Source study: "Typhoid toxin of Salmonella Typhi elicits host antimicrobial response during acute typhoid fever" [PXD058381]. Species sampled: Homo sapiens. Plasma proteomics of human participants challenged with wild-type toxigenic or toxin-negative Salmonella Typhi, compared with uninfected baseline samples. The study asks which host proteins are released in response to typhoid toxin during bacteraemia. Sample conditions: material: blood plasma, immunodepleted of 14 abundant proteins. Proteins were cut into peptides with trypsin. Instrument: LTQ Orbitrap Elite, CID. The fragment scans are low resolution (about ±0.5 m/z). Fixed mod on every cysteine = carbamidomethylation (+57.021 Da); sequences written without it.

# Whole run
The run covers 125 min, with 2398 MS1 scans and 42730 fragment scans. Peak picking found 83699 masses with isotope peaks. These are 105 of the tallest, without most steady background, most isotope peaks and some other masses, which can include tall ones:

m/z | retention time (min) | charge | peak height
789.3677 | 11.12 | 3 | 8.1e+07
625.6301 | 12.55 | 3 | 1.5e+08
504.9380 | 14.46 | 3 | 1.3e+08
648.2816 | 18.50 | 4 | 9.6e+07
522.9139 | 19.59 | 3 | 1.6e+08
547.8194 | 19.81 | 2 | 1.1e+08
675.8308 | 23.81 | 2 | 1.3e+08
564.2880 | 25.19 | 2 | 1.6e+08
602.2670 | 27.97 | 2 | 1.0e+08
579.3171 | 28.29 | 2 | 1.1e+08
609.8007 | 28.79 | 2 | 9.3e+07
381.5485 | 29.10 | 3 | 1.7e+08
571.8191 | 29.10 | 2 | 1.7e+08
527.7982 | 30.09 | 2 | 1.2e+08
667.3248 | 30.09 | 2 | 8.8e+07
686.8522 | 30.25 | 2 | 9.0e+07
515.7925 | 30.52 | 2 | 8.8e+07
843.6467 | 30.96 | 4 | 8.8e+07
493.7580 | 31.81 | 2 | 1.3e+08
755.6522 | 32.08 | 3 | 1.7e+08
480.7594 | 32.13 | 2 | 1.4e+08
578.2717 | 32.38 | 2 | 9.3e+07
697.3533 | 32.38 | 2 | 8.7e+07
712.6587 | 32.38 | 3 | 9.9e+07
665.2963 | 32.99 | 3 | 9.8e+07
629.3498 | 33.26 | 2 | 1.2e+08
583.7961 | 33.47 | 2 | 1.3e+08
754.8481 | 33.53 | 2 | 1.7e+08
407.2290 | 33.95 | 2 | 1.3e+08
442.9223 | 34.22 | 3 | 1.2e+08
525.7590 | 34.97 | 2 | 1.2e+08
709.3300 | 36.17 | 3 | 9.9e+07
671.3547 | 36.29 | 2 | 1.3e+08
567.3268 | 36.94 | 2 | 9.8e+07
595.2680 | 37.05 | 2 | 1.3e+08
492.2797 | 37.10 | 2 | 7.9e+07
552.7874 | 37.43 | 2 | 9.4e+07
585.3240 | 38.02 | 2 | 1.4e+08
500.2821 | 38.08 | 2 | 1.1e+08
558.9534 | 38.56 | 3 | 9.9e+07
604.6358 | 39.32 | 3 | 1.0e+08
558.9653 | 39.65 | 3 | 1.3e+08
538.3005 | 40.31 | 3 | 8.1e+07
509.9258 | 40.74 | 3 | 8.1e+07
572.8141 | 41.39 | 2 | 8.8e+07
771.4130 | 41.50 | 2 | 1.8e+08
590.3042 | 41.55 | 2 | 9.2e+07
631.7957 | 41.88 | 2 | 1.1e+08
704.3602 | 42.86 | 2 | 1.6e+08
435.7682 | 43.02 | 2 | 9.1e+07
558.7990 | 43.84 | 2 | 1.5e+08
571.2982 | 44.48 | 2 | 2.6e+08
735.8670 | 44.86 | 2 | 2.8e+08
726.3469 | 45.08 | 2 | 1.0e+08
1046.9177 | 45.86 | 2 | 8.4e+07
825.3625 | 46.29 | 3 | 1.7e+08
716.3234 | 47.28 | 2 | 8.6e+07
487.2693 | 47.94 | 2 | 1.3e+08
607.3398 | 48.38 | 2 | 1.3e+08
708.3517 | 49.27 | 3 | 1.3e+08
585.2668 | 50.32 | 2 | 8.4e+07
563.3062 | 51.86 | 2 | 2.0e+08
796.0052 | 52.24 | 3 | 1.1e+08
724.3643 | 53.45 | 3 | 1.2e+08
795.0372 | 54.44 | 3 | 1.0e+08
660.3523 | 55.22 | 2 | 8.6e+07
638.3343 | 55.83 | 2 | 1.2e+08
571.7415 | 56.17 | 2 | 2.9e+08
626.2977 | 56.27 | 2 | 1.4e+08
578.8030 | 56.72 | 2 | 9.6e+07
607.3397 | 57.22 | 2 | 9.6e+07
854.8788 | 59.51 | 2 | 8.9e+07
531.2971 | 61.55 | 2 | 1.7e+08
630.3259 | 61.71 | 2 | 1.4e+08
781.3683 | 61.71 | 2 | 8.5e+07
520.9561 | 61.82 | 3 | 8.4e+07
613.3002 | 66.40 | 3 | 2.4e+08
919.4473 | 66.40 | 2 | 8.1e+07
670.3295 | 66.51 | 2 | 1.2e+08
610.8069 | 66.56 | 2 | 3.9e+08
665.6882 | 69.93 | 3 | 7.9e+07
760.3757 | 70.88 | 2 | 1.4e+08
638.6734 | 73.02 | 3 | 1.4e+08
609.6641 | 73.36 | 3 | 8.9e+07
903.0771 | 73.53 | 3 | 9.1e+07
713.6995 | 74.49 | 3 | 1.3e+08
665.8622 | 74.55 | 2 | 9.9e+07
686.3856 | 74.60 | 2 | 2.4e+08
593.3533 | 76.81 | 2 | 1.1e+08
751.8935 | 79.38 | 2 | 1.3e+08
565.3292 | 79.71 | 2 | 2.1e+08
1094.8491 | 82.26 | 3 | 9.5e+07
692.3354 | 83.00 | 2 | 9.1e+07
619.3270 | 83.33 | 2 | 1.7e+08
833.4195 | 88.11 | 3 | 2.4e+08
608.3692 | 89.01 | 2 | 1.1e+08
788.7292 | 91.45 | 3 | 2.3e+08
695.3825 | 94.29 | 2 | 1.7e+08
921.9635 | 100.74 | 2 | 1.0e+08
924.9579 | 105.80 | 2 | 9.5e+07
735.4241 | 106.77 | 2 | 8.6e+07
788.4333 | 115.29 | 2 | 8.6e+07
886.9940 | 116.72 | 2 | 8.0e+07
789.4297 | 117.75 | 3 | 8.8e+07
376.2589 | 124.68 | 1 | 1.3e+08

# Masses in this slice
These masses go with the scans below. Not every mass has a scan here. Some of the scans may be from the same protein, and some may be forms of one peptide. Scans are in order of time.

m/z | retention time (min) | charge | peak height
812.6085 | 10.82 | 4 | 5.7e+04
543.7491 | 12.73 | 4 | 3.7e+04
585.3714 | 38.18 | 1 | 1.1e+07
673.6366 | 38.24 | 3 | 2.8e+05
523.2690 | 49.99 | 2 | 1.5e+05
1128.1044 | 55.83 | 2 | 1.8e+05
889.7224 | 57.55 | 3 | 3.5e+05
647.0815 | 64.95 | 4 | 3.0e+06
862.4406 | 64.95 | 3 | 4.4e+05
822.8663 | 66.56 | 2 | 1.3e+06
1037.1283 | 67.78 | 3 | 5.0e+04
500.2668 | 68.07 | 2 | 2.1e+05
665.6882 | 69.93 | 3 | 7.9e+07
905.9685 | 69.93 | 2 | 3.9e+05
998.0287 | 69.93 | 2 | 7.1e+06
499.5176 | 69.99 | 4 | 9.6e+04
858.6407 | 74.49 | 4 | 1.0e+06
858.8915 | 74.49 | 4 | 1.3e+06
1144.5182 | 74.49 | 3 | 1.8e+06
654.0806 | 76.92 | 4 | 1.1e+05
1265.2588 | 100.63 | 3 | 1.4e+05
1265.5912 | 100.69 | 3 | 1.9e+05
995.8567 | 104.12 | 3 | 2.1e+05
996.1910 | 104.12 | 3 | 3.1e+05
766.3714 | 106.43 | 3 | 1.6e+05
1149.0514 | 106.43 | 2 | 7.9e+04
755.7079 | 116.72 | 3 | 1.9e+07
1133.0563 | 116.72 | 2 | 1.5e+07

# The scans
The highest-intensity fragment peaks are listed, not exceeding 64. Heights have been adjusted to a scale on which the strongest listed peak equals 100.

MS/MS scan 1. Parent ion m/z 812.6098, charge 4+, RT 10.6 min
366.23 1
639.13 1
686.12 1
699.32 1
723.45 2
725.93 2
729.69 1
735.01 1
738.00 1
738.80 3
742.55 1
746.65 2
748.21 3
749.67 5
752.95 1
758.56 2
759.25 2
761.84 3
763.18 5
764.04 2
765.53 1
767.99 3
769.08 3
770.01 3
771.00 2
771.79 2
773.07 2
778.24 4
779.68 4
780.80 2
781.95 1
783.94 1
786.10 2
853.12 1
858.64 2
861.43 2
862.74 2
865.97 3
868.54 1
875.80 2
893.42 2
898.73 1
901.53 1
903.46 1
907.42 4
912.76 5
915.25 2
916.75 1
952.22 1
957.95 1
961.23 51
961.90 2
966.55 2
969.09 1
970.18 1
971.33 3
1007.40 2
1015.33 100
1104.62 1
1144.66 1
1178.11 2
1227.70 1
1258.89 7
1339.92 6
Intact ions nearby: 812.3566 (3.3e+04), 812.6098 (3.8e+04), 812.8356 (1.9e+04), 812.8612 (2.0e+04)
Assigned peaks: no assignments
Top candidate: not identified

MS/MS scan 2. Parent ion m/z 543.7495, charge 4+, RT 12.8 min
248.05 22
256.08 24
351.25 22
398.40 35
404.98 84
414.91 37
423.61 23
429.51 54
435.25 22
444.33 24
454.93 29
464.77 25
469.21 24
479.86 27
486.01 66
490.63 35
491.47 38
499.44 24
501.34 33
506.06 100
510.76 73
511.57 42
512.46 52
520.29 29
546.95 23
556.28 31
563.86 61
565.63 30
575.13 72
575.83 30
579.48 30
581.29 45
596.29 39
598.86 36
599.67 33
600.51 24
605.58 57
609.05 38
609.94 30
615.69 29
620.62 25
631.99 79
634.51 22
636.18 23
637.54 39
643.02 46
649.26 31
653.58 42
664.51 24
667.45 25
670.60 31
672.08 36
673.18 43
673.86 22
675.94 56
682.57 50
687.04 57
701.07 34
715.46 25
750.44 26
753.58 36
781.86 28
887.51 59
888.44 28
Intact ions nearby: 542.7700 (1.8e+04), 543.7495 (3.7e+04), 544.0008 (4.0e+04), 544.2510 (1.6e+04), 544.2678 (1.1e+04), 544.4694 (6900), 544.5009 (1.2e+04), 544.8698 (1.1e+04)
Assigned peaks: y5 = 667.45, y9^2 = 575.13, y11^2 +DH = 701.07, y12^2 +V = 750.44, y16^3 = 653.58, b5 = 673.18, b7 +VD = 887.51, b7^2 = 444.33, b10^2 +HHT = 631.99, b12^2 +DK = 753.58, y10-H2O^2 = 634.51, b9^2 or y14^3 = 581.29, b7 isotope = 888.44
Top candidate: [Formyl]-WDTNKVDHHTDKYENNK
Reliability: 0.85

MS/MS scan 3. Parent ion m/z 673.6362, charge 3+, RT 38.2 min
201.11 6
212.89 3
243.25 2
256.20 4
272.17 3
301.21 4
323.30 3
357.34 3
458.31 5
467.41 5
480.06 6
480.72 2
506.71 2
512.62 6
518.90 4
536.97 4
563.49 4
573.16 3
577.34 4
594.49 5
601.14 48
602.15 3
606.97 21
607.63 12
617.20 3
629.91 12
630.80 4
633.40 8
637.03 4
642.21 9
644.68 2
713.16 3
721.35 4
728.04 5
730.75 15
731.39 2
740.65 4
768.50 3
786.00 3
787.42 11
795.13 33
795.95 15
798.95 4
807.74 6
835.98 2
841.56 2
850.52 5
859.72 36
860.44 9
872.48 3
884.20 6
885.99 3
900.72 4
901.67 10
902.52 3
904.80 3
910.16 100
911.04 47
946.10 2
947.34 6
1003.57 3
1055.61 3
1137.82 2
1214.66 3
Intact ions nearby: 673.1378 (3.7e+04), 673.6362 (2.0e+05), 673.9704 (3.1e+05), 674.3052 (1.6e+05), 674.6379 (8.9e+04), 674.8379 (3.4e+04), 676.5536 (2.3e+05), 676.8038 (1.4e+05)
Assigned peaks: y5 = 601.14, y7 +GE = 787.42, y13^2 = 730.75, y14^2 +E = 795.13, y15^2 +E = 859.72, y16^2 +T = 910.16, y16^3 = 606.97, b2 +SL = 201.11, y5 isotope = 602.15
Top candidate: SLTEEAENWGDGEPNN[Deamidated]KK
Reliability: 0.50
Other candidates: SLTEEAENWGDGEPN[Deamidated]NKK, probability 0.45
Same sequence; the site is what is uncertain.

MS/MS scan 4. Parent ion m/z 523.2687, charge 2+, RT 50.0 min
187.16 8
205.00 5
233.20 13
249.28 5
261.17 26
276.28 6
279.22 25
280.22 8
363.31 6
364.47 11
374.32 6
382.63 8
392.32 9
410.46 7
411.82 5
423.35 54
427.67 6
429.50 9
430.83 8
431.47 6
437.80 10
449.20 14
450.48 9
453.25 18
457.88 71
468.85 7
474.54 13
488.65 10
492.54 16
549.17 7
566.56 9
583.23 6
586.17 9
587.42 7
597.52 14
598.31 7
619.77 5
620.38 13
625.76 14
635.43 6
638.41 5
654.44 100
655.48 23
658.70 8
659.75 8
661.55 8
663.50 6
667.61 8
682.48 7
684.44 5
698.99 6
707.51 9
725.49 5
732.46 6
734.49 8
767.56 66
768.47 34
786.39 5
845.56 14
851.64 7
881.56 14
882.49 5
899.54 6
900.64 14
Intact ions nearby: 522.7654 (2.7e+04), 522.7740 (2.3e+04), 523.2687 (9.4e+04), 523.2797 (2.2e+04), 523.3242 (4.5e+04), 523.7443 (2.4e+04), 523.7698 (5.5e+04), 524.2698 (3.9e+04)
Assigned peaks: y2 +EK = 276.28, y3 +F = 423.35, y5 +SS = 597.52, y6 +G = 654.44, y7 +I = 767.56, b2 +[Formyl]-IH = 279.22, b3 +I = 392.32, b8 = 899.54, b8^2 = 450.48, b2-H2O = 261.17, b3-H2O = 374.32, b8-H2O = 881.56, a3 = 364.47, y6 isotope = 655.48, y7 isotope = 768.47, b8-H2O isotope = 882.49
Top candidate: [Formyl]-IHIGSSFEK
Reliability: 0.85

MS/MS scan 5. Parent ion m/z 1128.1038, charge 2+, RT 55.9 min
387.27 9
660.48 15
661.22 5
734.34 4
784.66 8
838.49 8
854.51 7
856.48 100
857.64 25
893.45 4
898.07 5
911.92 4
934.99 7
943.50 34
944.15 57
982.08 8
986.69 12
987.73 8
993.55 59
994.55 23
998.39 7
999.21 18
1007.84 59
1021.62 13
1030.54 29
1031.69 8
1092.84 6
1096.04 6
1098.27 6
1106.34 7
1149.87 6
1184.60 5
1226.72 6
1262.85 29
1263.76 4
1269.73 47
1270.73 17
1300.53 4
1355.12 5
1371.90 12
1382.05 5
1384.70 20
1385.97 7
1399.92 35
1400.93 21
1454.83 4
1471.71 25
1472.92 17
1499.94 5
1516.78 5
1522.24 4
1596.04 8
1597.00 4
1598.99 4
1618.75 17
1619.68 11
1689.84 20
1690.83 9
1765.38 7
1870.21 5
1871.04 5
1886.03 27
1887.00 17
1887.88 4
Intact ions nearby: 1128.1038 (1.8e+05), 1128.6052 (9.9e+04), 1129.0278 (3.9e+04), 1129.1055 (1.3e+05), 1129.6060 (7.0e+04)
Assigned peaks: y3 +PDR = 387.27, y5 +CL = 660.48, y7 +PV = 856.48, y8 +H = 993.55, y10 +YI = 1269.73, y11 +D = 1384.70, y12 +S = 1471.71, y13 +F = 1618.75, y14 +A = 1689.84, y16 +PV = 1886.03, y16^2 = 943.50, y17^2 +K = 1007.84, b7 = 784.66, b9 +SD = 986.69, b10 +Y = 1149.87, b11 +I = 1262.85, b12 +H = 1399.92, b14 +PV = 1596.04, y7-H2O = 838.49, y12-NH3 = 1454.83, b8-NH3 = 854.51, a12 = 1371.90, y7 isotope = 857.64, b9 isotope = 987.73, y8 isotope = 994.55, b11 isotope = 1263.76, y10 isotope = 1270.73, b12 isotope = 1400.93, b14 isotope = 1597.00, y13 isotope = 1619.68, y14 isotope = 1690.83, y16 isotope = 1887.00
Top candidate: LKKPVAFSDYIHPVCLPDR
Reliability: 0.99

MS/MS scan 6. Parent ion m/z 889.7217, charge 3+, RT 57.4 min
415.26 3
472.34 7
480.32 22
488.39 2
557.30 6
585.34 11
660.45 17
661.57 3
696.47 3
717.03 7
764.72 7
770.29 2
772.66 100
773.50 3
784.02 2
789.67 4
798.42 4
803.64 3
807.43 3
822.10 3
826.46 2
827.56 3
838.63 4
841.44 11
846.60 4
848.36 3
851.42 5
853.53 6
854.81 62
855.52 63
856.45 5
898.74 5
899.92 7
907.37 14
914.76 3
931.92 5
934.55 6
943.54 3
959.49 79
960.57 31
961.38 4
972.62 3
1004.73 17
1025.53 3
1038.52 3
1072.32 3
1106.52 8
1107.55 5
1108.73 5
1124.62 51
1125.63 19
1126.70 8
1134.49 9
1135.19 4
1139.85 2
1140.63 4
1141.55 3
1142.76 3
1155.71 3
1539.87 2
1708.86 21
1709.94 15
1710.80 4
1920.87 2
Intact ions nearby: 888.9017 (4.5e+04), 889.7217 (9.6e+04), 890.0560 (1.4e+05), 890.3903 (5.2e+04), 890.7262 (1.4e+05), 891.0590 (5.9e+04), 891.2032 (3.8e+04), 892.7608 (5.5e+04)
Assigned peaks: y7 = 798.42, y4-H2O = 415.26, y8-H2O = 851.42, y9-NH3 = 1038.52, y15-H2O^2 = 841.44
Top candidate: HSPESSRGQCGENLAWASYDQTGK picked at isotope +2
Reliability: 0.15
Other candidates: HSPESSRGQ[Deamidated]CGENLAWASYDQTGK picked at isotope +1, probability 0.10; HSPESSRGQCGEN[Deamidated]LAWASYDQTGK picked at isotope +1, probability 0.05
The extra dalton could be deamidation or an isotope peak.

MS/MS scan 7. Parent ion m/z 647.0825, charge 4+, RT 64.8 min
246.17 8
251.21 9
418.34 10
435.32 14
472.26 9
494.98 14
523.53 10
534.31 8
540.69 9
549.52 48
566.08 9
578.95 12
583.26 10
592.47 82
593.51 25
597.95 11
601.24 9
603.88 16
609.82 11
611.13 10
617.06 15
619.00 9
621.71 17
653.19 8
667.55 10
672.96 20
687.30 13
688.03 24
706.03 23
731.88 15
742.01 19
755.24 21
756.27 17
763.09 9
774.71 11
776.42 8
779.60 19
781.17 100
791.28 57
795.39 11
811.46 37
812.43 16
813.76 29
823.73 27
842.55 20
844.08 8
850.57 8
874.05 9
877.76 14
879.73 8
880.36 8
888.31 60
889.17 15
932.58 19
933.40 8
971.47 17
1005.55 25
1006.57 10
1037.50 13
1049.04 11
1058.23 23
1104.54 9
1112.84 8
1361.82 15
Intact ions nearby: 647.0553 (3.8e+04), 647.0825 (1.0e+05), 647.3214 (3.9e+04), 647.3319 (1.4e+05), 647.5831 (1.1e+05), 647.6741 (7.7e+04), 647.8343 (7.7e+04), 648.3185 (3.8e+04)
Assigned peaks: y2 +VK = 246.17, y4 +PE = 472.26, y5 +E = 601.24, y7 +PL = 811.46, y12^2 = 672.96, y15^2 +SDH = 842.55, y16^3 +F = 611.13, y18^2 +LE = 1037.50, b2 +HL = 251.21, b9 = 1104.54, b14^2 = 823.73, b14^3 = 549.52, b15^2 +E = 888.31, b15^3 = 592.47, b20^3 = 781.17, y5-H2O = 583.26, b15-NH3^2 = 879.73, b13^2 or b6 = 755.24, b8-H2O or y17-H2O^2 = 971.47, y7 isotope = 812.43
Top candidate: HLYVLEFSDHPGIHEPLEPEVK
Reliability: 0.99

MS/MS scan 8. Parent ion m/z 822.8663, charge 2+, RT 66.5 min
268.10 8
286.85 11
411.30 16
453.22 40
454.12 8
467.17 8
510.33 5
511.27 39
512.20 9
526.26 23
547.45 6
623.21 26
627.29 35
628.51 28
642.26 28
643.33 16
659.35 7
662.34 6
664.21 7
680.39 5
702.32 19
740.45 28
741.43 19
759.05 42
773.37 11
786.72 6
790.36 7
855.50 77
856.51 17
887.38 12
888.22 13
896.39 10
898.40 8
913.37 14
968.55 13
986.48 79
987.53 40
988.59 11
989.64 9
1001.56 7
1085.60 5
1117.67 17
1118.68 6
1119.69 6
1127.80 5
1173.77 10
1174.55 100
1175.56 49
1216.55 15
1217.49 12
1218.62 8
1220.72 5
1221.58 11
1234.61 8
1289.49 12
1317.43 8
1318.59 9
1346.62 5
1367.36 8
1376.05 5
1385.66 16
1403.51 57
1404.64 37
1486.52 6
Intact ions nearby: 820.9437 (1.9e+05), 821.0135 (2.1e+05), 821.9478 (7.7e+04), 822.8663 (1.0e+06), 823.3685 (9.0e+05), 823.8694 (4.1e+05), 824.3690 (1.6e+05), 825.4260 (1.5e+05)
Assigned peaks: y3 +TYK = 411.30, y4 +D = 526.26, y5 +T = 627.29, y6 +I = 740.45, y7 +D = 855.50, y8 +M = 986.48, y9 +M = 1117.67, y10 +G = 1174.55, y11 +D = 1289.49, y12 +G = 1346.62, y13 +G = 1403.51, y13^2 = 702.32, y14^2 +I = 759.05, b7 = 659.35, b8 +M = 790.36, b11 +DIT = 1119.69, b12 +D = 1234.61, y8-H2O = 968.55, y13-H2O = 1385.66, b5-H2O = 453.22, b6-H2O = 510.33, b6-NH3 = 511.27, b7-NH3 = 642.26, b8-NH3 = 773.37, b9-H2O = 887.38, b10-NH3 = 1001.56, b12-H2O = 1216.55, b13-NH3 = 1318.59, b5-H2O isotope = 454.12, b6-NH3 isotope = 512.20, y7 isotope = 856.51, y8 isotope = 987.53, y9 isotope = 1118.68, y10 isotope = 1175.56, y13 isotope = 1404.64
Top candidate: QIGGDGMMDITDTYK
Reliability: 0.99

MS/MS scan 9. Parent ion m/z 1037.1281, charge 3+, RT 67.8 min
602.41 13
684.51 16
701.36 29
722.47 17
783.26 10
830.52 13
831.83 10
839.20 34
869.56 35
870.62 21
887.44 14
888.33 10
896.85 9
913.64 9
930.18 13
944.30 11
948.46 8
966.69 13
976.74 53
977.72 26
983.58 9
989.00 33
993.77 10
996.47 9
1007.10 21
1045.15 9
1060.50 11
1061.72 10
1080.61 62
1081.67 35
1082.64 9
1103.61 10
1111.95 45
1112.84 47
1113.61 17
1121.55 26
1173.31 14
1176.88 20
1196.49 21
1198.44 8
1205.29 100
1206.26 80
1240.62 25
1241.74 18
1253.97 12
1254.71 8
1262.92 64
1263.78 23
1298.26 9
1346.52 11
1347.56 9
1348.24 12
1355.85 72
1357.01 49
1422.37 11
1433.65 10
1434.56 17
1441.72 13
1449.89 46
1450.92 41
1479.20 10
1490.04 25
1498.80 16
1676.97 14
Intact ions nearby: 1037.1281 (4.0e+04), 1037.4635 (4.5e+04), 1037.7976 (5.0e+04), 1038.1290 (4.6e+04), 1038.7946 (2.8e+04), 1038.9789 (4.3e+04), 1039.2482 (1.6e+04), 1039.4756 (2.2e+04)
Assigned peaks: y6 = 602.41, y9 +PGI = 869.56, y10 +N = 983.58, y11 +P = 1080.61, y12 +C = 1240.62, y14 +GH = 1434.56, y17 +NGA = 1676.97, y17^2 = 839.20, y18^2 +D = 896.85, y19^2 +C = 976.74, y20^3 +V = 684.51, y22^2 +TA = 1111.95, y23^2 +E = 1176.88, y24^2 +G = 1205.29, y25^2 +D = 1262.92, y26^2 +W = 1355.85, y28^2 +GM = 1449.89, b6 = 701.36, b8 +GE = 887.44, b13 = 1433.65, b23^2 = 1198.44, b24^2 +I = 1254.71, b25^2 +S = 1298.26, y9 isotope = 870.62, y11 isotope = 1081.67, y12 isotope = 1241.74
Top candidate: PNGMWDGETAVCDNGAGHCPNPGISLGAVR
Reliability: 0.99

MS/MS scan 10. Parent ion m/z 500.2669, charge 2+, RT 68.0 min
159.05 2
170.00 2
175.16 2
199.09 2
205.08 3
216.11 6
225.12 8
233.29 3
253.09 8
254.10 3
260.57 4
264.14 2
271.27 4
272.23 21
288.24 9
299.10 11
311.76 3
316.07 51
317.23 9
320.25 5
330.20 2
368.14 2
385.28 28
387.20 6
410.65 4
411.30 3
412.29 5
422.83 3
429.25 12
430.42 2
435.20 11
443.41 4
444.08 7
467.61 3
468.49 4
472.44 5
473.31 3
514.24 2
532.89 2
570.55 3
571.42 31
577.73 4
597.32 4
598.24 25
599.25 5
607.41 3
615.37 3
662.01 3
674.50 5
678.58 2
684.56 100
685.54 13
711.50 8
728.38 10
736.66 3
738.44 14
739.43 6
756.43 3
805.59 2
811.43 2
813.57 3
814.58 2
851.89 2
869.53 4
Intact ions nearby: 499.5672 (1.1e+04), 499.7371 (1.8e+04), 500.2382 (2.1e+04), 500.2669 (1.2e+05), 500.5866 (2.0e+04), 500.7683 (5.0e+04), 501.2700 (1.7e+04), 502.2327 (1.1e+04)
Assigned peaks: y1 +R = 175.16, y2 +P = 272.23, y5 +LGE = 571.42, y6 +L = 684.56, y7 +E = 813.57, b2 +WE = 316.07, b3 +L = 429.25, b6 +LGE = 728.38, b2-NH3 = 299.10, b3-H2O = 411.30, a2 = 288.24, b3 isotope = 430.42, y6 isotope = 685.54
Top candidate: WELLGEPR
Reliability: 0.99

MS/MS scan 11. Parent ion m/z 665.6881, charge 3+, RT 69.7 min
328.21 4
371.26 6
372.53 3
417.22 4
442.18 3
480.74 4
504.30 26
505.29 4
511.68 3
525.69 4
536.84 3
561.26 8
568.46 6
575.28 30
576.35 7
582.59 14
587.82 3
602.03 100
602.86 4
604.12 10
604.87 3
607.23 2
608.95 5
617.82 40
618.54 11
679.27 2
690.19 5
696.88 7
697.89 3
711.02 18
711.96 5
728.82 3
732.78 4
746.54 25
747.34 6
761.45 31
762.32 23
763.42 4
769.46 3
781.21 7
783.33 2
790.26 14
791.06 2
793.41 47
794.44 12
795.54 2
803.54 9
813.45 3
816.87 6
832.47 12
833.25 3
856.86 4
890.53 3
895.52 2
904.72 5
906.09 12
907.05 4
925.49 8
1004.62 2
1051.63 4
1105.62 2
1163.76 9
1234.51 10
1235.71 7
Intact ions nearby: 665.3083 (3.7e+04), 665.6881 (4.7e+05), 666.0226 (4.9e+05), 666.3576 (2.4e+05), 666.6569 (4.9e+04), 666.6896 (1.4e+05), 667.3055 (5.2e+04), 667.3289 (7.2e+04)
Assigned peaks: y4 = 417.22, y5 +S = 504.30, y6 +A = 575.28, y7 +W = 761.45, y8 +A = 832.47, y10 +CL = 1105.62, y11^2 +P = 602.03, y17^2 = 906.09, b8 = 793.41, b9 +P = 890.53, b11 +CL = 1163.76, b11^2 = 582.59, b12 +A = 1234.51, b12^2 = 617.82, b13^2 +W = 711.02, b15^2 +AS = 790.26, y3-H2O = 328.21, b14^2 or y14-H2O^2 = 746.54, y5 isotope = 505.29, y6 isotope = 576.35, b8 isotope = 794.44, b12 isotope = 1235.71
Top candidate: LAVTTHGLPCLAWASAQAK
Reliability: 0.99

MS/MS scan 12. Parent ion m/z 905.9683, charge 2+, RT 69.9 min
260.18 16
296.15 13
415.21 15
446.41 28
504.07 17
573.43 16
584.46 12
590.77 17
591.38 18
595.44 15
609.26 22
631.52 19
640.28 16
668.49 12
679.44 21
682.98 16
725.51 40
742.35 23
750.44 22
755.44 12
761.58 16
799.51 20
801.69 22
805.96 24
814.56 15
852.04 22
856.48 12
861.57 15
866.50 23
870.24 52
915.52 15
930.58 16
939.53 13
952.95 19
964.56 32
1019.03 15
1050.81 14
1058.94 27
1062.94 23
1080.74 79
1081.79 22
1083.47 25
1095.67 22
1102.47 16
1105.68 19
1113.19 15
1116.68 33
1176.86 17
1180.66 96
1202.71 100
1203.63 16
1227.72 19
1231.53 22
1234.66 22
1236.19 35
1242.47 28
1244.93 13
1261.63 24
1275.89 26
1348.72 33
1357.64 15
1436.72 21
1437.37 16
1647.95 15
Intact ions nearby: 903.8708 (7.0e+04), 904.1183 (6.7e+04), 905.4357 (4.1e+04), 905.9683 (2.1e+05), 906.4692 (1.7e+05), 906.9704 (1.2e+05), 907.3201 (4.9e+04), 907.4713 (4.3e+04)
Compared with scan 11, this peptide measures about 184.12 Da lighter. The two peak together, so the shorter may have broken off the longer in the ion source. The peaks in common include that scan's y5, y7 and y10. Moved by the same mass: that scan's b8 to 609.26 (b6 here).
Assigned peaks: y5 = 504.07, y7 +WA = 761.58, y10 +CLA = 1105.68, y11 +P = 1202.71, y14^2 +HGL = 755.44, y15^2 +T = 805.96, y16^2 +T = 856.48, b6 = 609.26, b8 +PC = 866.50, b6-H2O = 591.38, b16-NH3 = 1647.95, y11 isotope = 1203.63
Top candidate: VTTHGLPCLAWASAQAK
Reliability: 0.99

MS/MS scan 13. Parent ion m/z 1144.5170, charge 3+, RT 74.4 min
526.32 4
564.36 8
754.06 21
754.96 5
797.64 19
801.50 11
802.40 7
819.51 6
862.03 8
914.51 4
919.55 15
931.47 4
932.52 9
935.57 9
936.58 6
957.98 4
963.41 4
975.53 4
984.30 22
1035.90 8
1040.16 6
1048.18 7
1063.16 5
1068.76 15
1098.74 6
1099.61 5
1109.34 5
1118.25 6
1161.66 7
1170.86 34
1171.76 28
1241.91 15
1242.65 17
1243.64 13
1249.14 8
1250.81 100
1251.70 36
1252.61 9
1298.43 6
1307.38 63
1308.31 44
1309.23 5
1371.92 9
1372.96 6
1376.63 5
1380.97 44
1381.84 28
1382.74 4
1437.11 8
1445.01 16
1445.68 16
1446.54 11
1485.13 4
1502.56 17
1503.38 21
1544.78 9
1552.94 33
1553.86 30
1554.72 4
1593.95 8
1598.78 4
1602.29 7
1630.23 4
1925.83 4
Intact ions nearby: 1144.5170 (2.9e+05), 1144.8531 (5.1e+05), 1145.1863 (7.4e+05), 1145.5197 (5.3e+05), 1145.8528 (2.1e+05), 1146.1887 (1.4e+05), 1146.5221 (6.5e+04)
Assigned peaks: y4 = 564.36, y9 = 935.57, y14^2 = 754.06, y15^2 +S = 797.64, y16^2 +E = 862.03, y17^2 +D = 919.55, y18^2 +E = 984.30, y19^2 +Q = 1048.18, y20^2 +T = 1098.74, y22^2 +SG = 1170.86, y23^2 +C = 1250.81, y24^2 +L = 1307.38, y25^2 +F = 1380.97, y26^2 +Q = 1445.01, y27^2 +D = 1502.56, y28^2 +T = 1552.94, y29^2 +V = 1602.29, y29^3 = 1068.76, b7 = 819.51, b8 +L = 932.52, b17 = 1925.83, b22^2 = 1249.14, b7-H2O = 801.50, b8-H2O = 914.51, y23-H2O^2 or y23-NH3^2 = 1241.91, y25-H2O^2 or y25-NH3^2 = 1371.92, y15 or y29-NH3^2 = 1593.95, y9 isotope = 936.58
Top candidate: EVVTDQFLCSGTQEDESPCKGESGGAVFLER
Reliability: 0.99

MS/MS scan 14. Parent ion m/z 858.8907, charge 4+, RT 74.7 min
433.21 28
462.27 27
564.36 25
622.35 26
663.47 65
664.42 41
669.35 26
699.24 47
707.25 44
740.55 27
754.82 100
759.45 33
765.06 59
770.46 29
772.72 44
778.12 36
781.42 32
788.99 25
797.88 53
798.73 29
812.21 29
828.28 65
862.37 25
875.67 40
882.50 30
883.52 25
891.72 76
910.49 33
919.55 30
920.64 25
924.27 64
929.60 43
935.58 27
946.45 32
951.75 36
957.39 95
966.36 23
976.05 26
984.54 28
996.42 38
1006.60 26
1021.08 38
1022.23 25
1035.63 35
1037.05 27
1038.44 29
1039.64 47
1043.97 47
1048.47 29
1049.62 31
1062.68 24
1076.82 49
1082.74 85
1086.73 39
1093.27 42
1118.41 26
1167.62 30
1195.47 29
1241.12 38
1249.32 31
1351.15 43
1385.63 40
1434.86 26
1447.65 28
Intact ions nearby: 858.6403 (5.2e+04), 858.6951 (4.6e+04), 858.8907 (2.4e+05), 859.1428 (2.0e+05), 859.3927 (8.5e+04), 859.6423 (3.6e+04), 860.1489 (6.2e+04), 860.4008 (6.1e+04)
Assigned peaks: y4 = 564.36, y5 +V = 663.47, y9 = 935.58, y16^2 = 862.37, y17^2 +D = 919.55, y19^2 +QE = 1048.47, y19^3 = 699.24, y28^3 = 1035.63, b12^2 = 669.35, b22^2 = 1249.32, b27^2 = 1434.86, b13-H2O = 1447.65
Top candidate: EVVTDQFLCSGTQEDESPCKGESGGAVFLER picked at isotope +1
Reliability: 0.20
Other candidates: EVVTDQFLCSGTQ[Deamidated]EDESPCKGESGGAVFLER, probability 0.05

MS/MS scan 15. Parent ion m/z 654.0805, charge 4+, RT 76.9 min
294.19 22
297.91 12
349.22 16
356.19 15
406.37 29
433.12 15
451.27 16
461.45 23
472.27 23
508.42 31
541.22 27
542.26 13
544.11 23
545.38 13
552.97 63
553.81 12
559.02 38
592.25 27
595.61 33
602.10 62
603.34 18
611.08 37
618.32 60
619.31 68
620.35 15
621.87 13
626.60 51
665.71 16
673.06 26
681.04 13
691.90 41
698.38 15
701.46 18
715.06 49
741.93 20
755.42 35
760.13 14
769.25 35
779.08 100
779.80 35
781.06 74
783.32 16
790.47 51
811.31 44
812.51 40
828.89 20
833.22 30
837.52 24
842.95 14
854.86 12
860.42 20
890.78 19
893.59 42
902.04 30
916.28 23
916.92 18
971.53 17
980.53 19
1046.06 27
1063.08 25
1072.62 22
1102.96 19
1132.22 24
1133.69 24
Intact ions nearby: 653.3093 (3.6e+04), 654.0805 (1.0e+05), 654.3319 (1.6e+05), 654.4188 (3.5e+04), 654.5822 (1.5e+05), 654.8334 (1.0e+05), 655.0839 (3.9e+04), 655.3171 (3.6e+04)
Relative to scan 7, the neutral mass is about 27.99 Da heavier. Shared peaks include that scan's y4, y7, y12^2 and y16^3. Moved by the same mass, divided by the ion's charge: scan 7's b14^2 to 837.52, b15^2 to 902.04.
Assigned peaks: y4 = 472.27, y7 +PLE = 811.31, y7^2 = 406.37, y12^2 = 673.06, y16^2 = 916.28, y16^3 = 611.08, y17^2 +E = 980.53, y18^3 +L = 691.90, y20^3 +YV = 779.08, b4 = 541.22, b6 +LE = 783.32, b13^2 = 769.25, b14^2 +H = 837.52, b15^2 +E = 902.04, b18^3 +PLE = 715.06, b4 isotope = 542.26
Top candidate: [Formyl]-HLYVLEFSDHPGIHEPLEPEVK
Reliability: 0.80

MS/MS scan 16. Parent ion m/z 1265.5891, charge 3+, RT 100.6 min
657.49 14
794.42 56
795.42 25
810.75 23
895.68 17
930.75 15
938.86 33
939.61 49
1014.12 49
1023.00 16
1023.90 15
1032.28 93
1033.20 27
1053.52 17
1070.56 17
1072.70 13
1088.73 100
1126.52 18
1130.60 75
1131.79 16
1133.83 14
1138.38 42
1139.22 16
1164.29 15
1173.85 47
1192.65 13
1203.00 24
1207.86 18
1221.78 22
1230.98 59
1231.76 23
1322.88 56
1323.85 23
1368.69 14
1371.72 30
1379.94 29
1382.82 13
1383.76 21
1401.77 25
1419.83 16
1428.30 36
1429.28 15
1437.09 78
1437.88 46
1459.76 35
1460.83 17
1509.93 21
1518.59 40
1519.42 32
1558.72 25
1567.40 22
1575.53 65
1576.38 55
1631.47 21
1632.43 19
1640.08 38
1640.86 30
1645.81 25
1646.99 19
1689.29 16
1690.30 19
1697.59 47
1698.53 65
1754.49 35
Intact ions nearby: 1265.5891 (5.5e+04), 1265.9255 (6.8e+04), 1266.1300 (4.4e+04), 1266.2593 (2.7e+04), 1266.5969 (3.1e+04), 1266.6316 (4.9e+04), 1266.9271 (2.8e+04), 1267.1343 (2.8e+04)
Assigned peaks: y5 = 657.49, y6 +H = 794.42, y9 +SGD = 1053.52, y12 +DVT = 1368.69, y14^2 +N[Deamidated]H = 810.75, y17^2 +SGI = 939.61, y21^2 = 1138.38, y22^2 +A = 1173.85, y23^2 +N = 1230.98, y27^2 = 1437.09, y28^2 +Y = 1518.59, y29^2 +N = 1575.53, y30^2 +E = 1640.08, y31^2 +D = 1697.59, y32^2 +L = 1754.49, y33^3 +V = 1203.00, b34^3 = 1207.86, y28-H2O^2 = 1509.93, y30-H2O^2 = 1631.47, y6 isotope = 795.42
Top candidate: GMVLDENYNNLANAVISVSGIN[Deamidated]HDVTSGDHGDYFR
Reliability: 0.75
Other candidates: GMVLDENYNNLAN[Deamidated]AVISVSGINHDVTSGDHGDYFR, probability 0.05
Same sequence; the site is what is uncertain.

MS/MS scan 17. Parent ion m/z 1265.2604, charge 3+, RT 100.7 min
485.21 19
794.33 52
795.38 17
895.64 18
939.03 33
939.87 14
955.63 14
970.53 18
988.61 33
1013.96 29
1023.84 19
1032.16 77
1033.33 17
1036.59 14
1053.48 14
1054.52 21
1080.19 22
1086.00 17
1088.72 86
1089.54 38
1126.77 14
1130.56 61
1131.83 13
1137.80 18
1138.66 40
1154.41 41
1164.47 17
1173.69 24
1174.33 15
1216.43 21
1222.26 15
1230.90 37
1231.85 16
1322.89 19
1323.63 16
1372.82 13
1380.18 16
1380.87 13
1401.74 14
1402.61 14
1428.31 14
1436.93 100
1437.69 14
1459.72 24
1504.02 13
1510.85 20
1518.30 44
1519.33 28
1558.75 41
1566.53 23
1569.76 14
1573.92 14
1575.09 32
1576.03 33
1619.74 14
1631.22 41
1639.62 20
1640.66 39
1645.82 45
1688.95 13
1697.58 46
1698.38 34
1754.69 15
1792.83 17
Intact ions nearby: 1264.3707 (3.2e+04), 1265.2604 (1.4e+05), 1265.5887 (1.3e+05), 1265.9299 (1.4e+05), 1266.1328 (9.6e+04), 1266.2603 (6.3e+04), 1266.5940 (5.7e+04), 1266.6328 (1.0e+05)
Assigned peaks: y3 +YFR = 485.21, y6 +HGD = 794.33, y9 +SGD = 1053.48, y10 +T = 1154.41, y14 = 1619.74, y16^2 +GI = 895.64, y17^2 +S = 939.03, y18^2 +V = 988.61, y19^2 +S = 1032.16, y20^2 +I = 1088.72, y21^2 +V = 1137.80, y22^2 +A = 1173.69, y23^2 +N = 1230.90, y25^2 +LA = 1322.89, y27^2 +NN = 1436.93, y28^2 +Y = 1518.30, y29^2 +N = 1575.09, y30^2 +E = 1639.62, y31^2 +D = 1697.58, y31^3 = 1131.83, y6 isotope = 795.38
Top candidate: GMVLDENYNNLANAVISVSGINHDVTSGDHGDYFR
Reliability: 0.99

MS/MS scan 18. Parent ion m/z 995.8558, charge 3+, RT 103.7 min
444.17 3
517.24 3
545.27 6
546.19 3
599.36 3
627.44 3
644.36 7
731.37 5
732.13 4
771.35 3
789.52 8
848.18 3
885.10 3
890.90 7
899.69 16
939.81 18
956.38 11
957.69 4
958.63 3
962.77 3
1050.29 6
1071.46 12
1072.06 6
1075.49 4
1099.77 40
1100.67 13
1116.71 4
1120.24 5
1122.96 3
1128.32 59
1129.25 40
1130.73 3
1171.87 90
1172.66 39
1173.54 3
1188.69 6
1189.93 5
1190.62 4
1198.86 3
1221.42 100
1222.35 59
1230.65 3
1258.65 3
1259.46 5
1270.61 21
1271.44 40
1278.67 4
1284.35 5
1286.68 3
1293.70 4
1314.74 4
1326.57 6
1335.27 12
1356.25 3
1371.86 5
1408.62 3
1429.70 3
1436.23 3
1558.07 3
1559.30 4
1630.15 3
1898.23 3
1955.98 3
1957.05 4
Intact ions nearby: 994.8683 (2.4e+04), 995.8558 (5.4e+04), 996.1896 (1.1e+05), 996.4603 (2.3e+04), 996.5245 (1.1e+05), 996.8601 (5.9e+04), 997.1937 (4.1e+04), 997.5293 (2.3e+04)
Assigned peaks: y15^2 = 899.69, y16^2 +L = 956.38, y18^2 +MV = 1071.46, y19^2 +G = 1099.77, y20^2 +G = 1128.32, y21^2 +S = 1171.87, y22^2 +V = 1221.42, y23^2 +V = 1270.61, b5 = 545.27, b6 +V = 644.36, b7 +S = 731.37, b11 = 1075.49, b12 +L = 1188.69, b14 +QL = 1429.70, b25^2 = 1371.86, y5-NH3 = 599.36, b8-NH3 = 771.35, a5 = 517.24
Top candidate: GLFQVVSGGMVLQLQQGDQVWVEKDPK
Reliability: 0.99

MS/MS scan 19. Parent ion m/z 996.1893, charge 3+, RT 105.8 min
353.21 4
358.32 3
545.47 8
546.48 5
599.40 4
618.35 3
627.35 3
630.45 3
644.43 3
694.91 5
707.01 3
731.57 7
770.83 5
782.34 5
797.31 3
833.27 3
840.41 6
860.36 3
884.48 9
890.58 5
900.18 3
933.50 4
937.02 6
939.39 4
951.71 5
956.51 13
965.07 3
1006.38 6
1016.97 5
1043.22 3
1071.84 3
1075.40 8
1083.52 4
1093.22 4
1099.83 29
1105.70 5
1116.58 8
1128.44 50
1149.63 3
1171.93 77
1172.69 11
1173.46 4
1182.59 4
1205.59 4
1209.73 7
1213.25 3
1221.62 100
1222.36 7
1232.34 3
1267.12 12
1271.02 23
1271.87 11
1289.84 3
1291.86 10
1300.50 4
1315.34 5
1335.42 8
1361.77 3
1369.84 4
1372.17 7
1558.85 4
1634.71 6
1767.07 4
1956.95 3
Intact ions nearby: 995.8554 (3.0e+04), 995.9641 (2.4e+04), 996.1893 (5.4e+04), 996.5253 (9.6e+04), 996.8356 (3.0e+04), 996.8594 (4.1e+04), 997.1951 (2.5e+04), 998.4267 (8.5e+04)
Assigned peaks: y6^2 = 358.32, y11 = 1300.50, y15^2 = 900.18, y16^2 +L = 956.51, y18^2 +MV = 1071.84, y19^2 +G = 1099.83, y21^2 +SG = 1171.93, y22^2 +V = 1221.62, y23^2 +V = 1271.02, y24^2 +Q = 1335.42, b5 = 545.47, b6 +V = 644.43, b7 +S = 731.57, b11 = 1075.40, b15 = 1558.85, b25^2 = 1372.17, y7-NH3 = 884.48, b6-NH3 = 627.35, y9 or y20^2 = 1128.44
Top candidate: GLFQVVSGGMVLQLQ[Deamidated]QGDQVWVEKDPK
Reliability: 0.25
Other candidates: GLFQVVSGGMVLQ[Deamidated]LQQGDQVWVEKDPK, probability 0.25; GLFQVVSGGMVLQLQQGDQ[Deamidated]VWVEKDPK, probability 0.25; GLFQVVSGGMVLQLQQ[Deamidated]GDQVWVEKDPK, probability 0.05
Same sequence; the site is what is uncertain.

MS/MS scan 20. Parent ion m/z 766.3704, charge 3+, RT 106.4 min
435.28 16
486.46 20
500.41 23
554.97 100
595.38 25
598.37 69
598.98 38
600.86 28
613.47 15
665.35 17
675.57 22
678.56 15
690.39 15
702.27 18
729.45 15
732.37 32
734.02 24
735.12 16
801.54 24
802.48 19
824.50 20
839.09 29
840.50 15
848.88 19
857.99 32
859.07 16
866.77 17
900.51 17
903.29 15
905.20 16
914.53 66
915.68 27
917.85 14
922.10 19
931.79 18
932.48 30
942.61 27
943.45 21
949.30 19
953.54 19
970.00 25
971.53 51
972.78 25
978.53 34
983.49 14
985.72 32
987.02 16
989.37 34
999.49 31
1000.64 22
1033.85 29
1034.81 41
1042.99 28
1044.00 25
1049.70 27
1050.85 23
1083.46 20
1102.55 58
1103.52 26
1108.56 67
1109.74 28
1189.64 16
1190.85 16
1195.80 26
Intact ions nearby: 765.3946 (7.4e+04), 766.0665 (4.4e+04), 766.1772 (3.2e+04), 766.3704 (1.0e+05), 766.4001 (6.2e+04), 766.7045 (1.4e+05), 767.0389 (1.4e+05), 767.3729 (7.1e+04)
Assigned peaks: y3 +LFR = 435.28, y5 +VM = 665.35, y8 +PW[Dioxidation]Q = 1108.56, y8^2 = 554.97, y9^2 +S = 598.37, y14^2 = 848.88, y17^2 +GSD = 978.53, y18^2 +E = 1042.99, b9 = 914.53, b10 +G = 971.53, b10^2 = 486.46, b11 +M = 1102.55, b12 +S = 1189.64, b12^2 = 595.38, b10-H2O = 953.54, b9 isotope = 915.68, b11 isotope = 1103.52, y8 isotope = 1109.74
Top candidate: IVEGSDAEIGMSPW[Dioxidation]QVMLFR
Reliability: 0.85

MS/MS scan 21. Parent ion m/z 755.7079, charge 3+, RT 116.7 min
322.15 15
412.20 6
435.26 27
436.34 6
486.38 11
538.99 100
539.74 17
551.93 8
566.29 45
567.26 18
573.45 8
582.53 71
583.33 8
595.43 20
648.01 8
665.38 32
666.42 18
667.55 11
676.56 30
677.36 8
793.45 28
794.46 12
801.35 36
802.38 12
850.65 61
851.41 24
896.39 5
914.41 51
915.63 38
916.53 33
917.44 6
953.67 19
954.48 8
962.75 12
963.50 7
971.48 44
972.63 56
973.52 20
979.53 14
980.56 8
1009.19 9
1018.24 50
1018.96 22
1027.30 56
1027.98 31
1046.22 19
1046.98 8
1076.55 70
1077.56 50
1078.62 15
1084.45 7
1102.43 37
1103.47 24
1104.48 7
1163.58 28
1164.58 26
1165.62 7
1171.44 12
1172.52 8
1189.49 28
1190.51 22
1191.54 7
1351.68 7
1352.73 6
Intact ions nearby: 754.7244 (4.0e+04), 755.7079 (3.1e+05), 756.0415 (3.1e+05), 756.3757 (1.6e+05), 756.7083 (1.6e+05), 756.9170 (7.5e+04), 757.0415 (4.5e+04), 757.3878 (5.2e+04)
Compared with scan 20, the neutral mass is about 31.99 Da lighter. Shared peaks include scan 20's b9, b10, b11, b12, b12^2, y3 and y5. Moved by the same mass, divided by the ion's charge: scan 20's y8 to 1076.55, y8^2 to 538.99, y9^2 to 582.53, y17^2 to 962.75, y18^2 to 1027.30.
Assigned peaks: y2 +FR = 322.15, y3 +L = 435.26, y4 +M = 566.29, y5 +V = 665.38, y6 +Q = 793.45, y7 +W = 979.53, y8 +P = 1076.55, y8^2 = 538.99, y9 +S = 1163.58, y9^2 = 582.53, y10^2 +M = 648.01, y11 +G = 1351.68, y11^2 = 676.56, y17^2 = 962.75, y18^2 +E = 1027.30, b8 = 801.35, b9 +I = 914.41, b10 +G = 971.48, b11 +M = 1102.43, b11^2 = 551.93, b12 +S = 1189.49, b12^2 = 595.43, b16^2 = 850.65, b18^2 +ML = 972.63, b19^2 +F = 1046.22, y17-H2O^2 = 953.67, b9-H2O = 896.39, b11-H2O = 1084.45, b10^2 or b5 = 486.38, y3 isotope = 436.34, y4 isotope = 567.26, y5 isotope = 666.42, y6 isotope = 794.46, b8 isotope = 802.38, y7 isotope = 980.56, y8 isotope = 1077.56, b11 isotope = 1103.47, y9 isotope = 1164.58, b12 isotope = 1190.51, y11 isotope = 1352.73
Top candidate: IVEGSDAEIGMSPWQVMLFR
Reliability: 0.99

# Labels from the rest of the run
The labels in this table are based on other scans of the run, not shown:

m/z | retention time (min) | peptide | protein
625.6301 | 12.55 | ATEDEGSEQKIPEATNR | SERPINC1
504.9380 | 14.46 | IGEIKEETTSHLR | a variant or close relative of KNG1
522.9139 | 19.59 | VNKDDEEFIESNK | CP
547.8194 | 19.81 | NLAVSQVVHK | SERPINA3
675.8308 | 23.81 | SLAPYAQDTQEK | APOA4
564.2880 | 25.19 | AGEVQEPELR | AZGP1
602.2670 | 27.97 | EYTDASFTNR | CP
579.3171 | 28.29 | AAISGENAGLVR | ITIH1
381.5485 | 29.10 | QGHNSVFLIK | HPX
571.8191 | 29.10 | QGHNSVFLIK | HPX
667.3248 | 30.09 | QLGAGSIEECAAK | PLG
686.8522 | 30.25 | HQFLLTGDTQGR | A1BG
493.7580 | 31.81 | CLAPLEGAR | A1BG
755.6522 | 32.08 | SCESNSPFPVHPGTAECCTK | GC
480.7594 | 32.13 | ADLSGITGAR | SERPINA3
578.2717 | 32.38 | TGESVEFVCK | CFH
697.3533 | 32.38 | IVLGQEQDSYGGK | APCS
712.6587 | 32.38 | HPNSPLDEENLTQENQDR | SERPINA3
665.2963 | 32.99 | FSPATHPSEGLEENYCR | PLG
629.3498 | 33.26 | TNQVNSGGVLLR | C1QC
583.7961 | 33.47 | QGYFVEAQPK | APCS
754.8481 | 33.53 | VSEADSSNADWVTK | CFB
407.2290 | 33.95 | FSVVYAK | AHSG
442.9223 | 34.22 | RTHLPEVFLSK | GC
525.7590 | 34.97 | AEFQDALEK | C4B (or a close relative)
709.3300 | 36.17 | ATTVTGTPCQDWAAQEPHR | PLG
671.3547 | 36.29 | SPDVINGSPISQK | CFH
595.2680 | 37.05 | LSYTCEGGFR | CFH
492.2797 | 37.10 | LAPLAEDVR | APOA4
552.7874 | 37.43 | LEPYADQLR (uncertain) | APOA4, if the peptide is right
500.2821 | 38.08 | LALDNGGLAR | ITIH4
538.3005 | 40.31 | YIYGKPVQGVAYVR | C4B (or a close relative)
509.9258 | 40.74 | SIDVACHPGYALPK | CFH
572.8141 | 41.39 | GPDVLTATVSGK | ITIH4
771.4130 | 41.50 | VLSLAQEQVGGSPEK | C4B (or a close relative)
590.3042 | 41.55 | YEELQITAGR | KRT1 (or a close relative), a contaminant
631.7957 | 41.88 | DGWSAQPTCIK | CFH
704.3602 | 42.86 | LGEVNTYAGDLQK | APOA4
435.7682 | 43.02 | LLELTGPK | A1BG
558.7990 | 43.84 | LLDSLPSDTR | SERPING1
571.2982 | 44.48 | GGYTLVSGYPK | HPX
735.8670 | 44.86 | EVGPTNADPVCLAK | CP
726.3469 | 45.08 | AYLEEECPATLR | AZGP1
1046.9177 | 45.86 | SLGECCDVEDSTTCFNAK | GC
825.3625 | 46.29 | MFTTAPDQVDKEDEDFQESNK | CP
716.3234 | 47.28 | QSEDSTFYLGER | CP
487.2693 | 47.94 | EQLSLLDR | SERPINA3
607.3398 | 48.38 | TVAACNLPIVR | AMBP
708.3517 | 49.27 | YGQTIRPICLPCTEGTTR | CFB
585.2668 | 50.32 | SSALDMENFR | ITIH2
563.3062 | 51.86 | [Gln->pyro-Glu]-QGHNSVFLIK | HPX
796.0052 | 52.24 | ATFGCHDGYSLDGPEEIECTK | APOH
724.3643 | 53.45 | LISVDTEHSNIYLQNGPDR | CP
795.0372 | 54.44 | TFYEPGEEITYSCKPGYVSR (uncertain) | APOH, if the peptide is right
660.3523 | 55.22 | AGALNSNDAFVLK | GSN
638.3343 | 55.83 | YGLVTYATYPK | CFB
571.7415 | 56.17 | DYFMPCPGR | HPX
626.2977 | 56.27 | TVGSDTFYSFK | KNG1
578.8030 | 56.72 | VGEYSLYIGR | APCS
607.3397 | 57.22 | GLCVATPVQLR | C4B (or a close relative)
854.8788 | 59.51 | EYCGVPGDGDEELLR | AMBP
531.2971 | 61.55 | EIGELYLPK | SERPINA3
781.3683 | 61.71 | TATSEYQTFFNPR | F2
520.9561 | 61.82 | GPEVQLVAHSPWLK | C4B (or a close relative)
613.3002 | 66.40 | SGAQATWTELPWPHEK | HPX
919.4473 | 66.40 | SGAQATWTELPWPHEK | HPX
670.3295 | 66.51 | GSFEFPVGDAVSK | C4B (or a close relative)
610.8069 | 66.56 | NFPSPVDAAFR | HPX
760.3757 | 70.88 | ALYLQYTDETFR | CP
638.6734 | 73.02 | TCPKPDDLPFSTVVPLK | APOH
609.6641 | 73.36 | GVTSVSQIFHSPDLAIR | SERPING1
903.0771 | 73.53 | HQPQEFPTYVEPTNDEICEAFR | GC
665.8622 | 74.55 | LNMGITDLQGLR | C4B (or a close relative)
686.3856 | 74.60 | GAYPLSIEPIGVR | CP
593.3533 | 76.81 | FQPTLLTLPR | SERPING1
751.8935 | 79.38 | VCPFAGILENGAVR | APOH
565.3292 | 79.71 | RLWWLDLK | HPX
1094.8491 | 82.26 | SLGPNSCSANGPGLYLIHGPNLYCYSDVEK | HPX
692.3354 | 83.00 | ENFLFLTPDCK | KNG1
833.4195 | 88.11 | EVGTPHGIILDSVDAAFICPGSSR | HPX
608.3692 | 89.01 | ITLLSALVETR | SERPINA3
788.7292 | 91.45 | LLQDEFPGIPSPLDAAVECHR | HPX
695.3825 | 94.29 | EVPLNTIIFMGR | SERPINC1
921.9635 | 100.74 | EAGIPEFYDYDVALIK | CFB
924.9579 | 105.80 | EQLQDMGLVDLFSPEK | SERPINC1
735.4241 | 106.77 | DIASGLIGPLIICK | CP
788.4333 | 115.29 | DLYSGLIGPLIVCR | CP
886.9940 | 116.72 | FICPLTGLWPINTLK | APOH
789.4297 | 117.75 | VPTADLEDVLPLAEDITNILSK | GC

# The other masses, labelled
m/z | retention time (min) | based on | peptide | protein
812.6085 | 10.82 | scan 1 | unlabelled | -
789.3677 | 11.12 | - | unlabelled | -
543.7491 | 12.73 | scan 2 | [Formyl]-WDTNKVDHHTDKYENNK | F13A1
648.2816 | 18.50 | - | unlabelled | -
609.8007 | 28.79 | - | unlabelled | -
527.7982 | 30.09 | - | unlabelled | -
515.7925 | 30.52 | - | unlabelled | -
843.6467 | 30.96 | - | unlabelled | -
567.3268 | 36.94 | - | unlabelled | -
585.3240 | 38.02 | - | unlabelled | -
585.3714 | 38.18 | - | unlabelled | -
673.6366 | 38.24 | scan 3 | SLTEEAENWGDGEPNN[Deamidated]KK (site uncertain) | SELL
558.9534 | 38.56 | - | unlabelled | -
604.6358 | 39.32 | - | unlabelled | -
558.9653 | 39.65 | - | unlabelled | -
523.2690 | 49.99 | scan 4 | [Formyl]-IHIGSSFEK | CPB2
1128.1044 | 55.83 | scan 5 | LKKPVAFSDYIHPVCLPDR | F2
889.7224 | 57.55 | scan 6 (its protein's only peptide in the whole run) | HSPESSRGQCGENLAWASYDQTGK picked at isotope +2 (only a guess) | GLIPR2, if the peptide is right (rests on one peptide)
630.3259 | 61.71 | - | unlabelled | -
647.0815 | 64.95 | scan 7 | HLYVLEFSDHPGIHEPLEPEVK | CPN1
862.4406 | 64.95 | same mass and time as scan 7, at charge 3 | HLYVLEFSDHPGIHEPLEPEVK | CPN1
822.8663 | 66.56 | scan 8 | QIGGDGMMDITDTYK | F13A1
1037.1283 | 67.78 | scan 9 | PNGMWDGETAVCDNGAGHCPNPGISLGAVR | C2
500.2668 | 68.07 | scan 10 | WELLGEPR | GPR150
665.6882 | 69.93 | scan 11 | LAVTTHGLPCLAWASAQAK | F2
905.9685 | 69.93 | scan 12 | VTTHGLPCLAWASAQAK | F2
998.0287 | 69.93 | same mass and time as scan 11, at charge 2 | LAVTTHGLPCLAWASAQAK | F2
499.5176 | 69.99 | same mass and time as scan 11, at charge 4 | LAVTTHGLPCLAWASAQAK | F2
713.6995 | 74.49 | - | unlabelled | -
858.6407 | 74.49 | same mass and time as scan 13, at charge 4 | EVVTDQFLCSGTQEDESPCKGESGGAVFLER | C2
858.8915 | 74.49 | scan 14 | EVVTDQFLCSGTQEDESPCKGESGGAVFLER picked at isotope +1 (only a guess) | C2, if the peptide is right
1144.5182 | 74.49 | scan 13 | EVVTDQFLCSGTQEDESPCKGESGGAVFLER | C2
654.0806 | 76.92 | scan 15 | [Formyl]-HLYVLEFSDHPGIHEPLEPEVK (uncertain) | CPN1, if the peptide is right
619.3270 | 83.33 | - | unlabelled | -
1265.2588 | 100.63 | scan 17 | GMVLDENYNNLANAVISVSGINHDVTSGDHGDYFR | CPN1
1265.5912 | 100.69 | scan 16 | GMVLDENYNNLANAVISVSGIN[Deamidated]HDVTSGDHGDYFR (uncertain) | CPN1, if the peptide is right
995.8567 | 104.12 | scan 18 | GLFQVVSGGMVLQLQQGDQVWVEKDPK | C1QA
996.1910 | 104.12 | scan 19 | GLFQVVSGGMVLQLQ[Deamidated]QGDQVWVEKDPK (site uncertain) | C1QA
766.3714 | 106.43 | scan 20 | IVEGSDAEIGMSPW[Dioxidation]QVMLFR | F2
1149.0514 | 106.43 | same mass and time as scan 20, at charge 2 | IVEGSDAEIGMSPW[Dioxidation]QVMLFR | F2
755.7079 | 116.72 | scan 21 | IVEGSDAEIGMSPWQVMLFR | F2
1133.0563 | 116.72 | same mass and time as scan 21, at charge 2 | IVEGSDAEIGMSPWQVMLFR | F2
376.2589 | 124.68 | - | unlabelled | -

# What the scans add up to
- Scans 2 and 8: 2 peptides of Coagulation factor XIII A chain (F13A1, P00488). These scans cover residues 58-74 and 469-483 of its 732 residues.
- Scans 5, 11, 12, 20 and 21: 4 peptides of Prothrombin (F2, P00734). These scans cover residues 225-243, 364-383 and 468-486 of its 622 residues.
- Scans 7 and 17: 2 peptides of Carboxypeptidase N catalytic chain (CPN1, P15169). These scans cover residues 59-80 and 344-378 of its 458 residues. Scans 15 and 16 may belong here too.
- Scans 9 and 13: 2 peptides of Complement C2 (C2, P06681). These scans cover residues 133-162 and 657-687 of its 752 residues. Scan 14 may belong here too.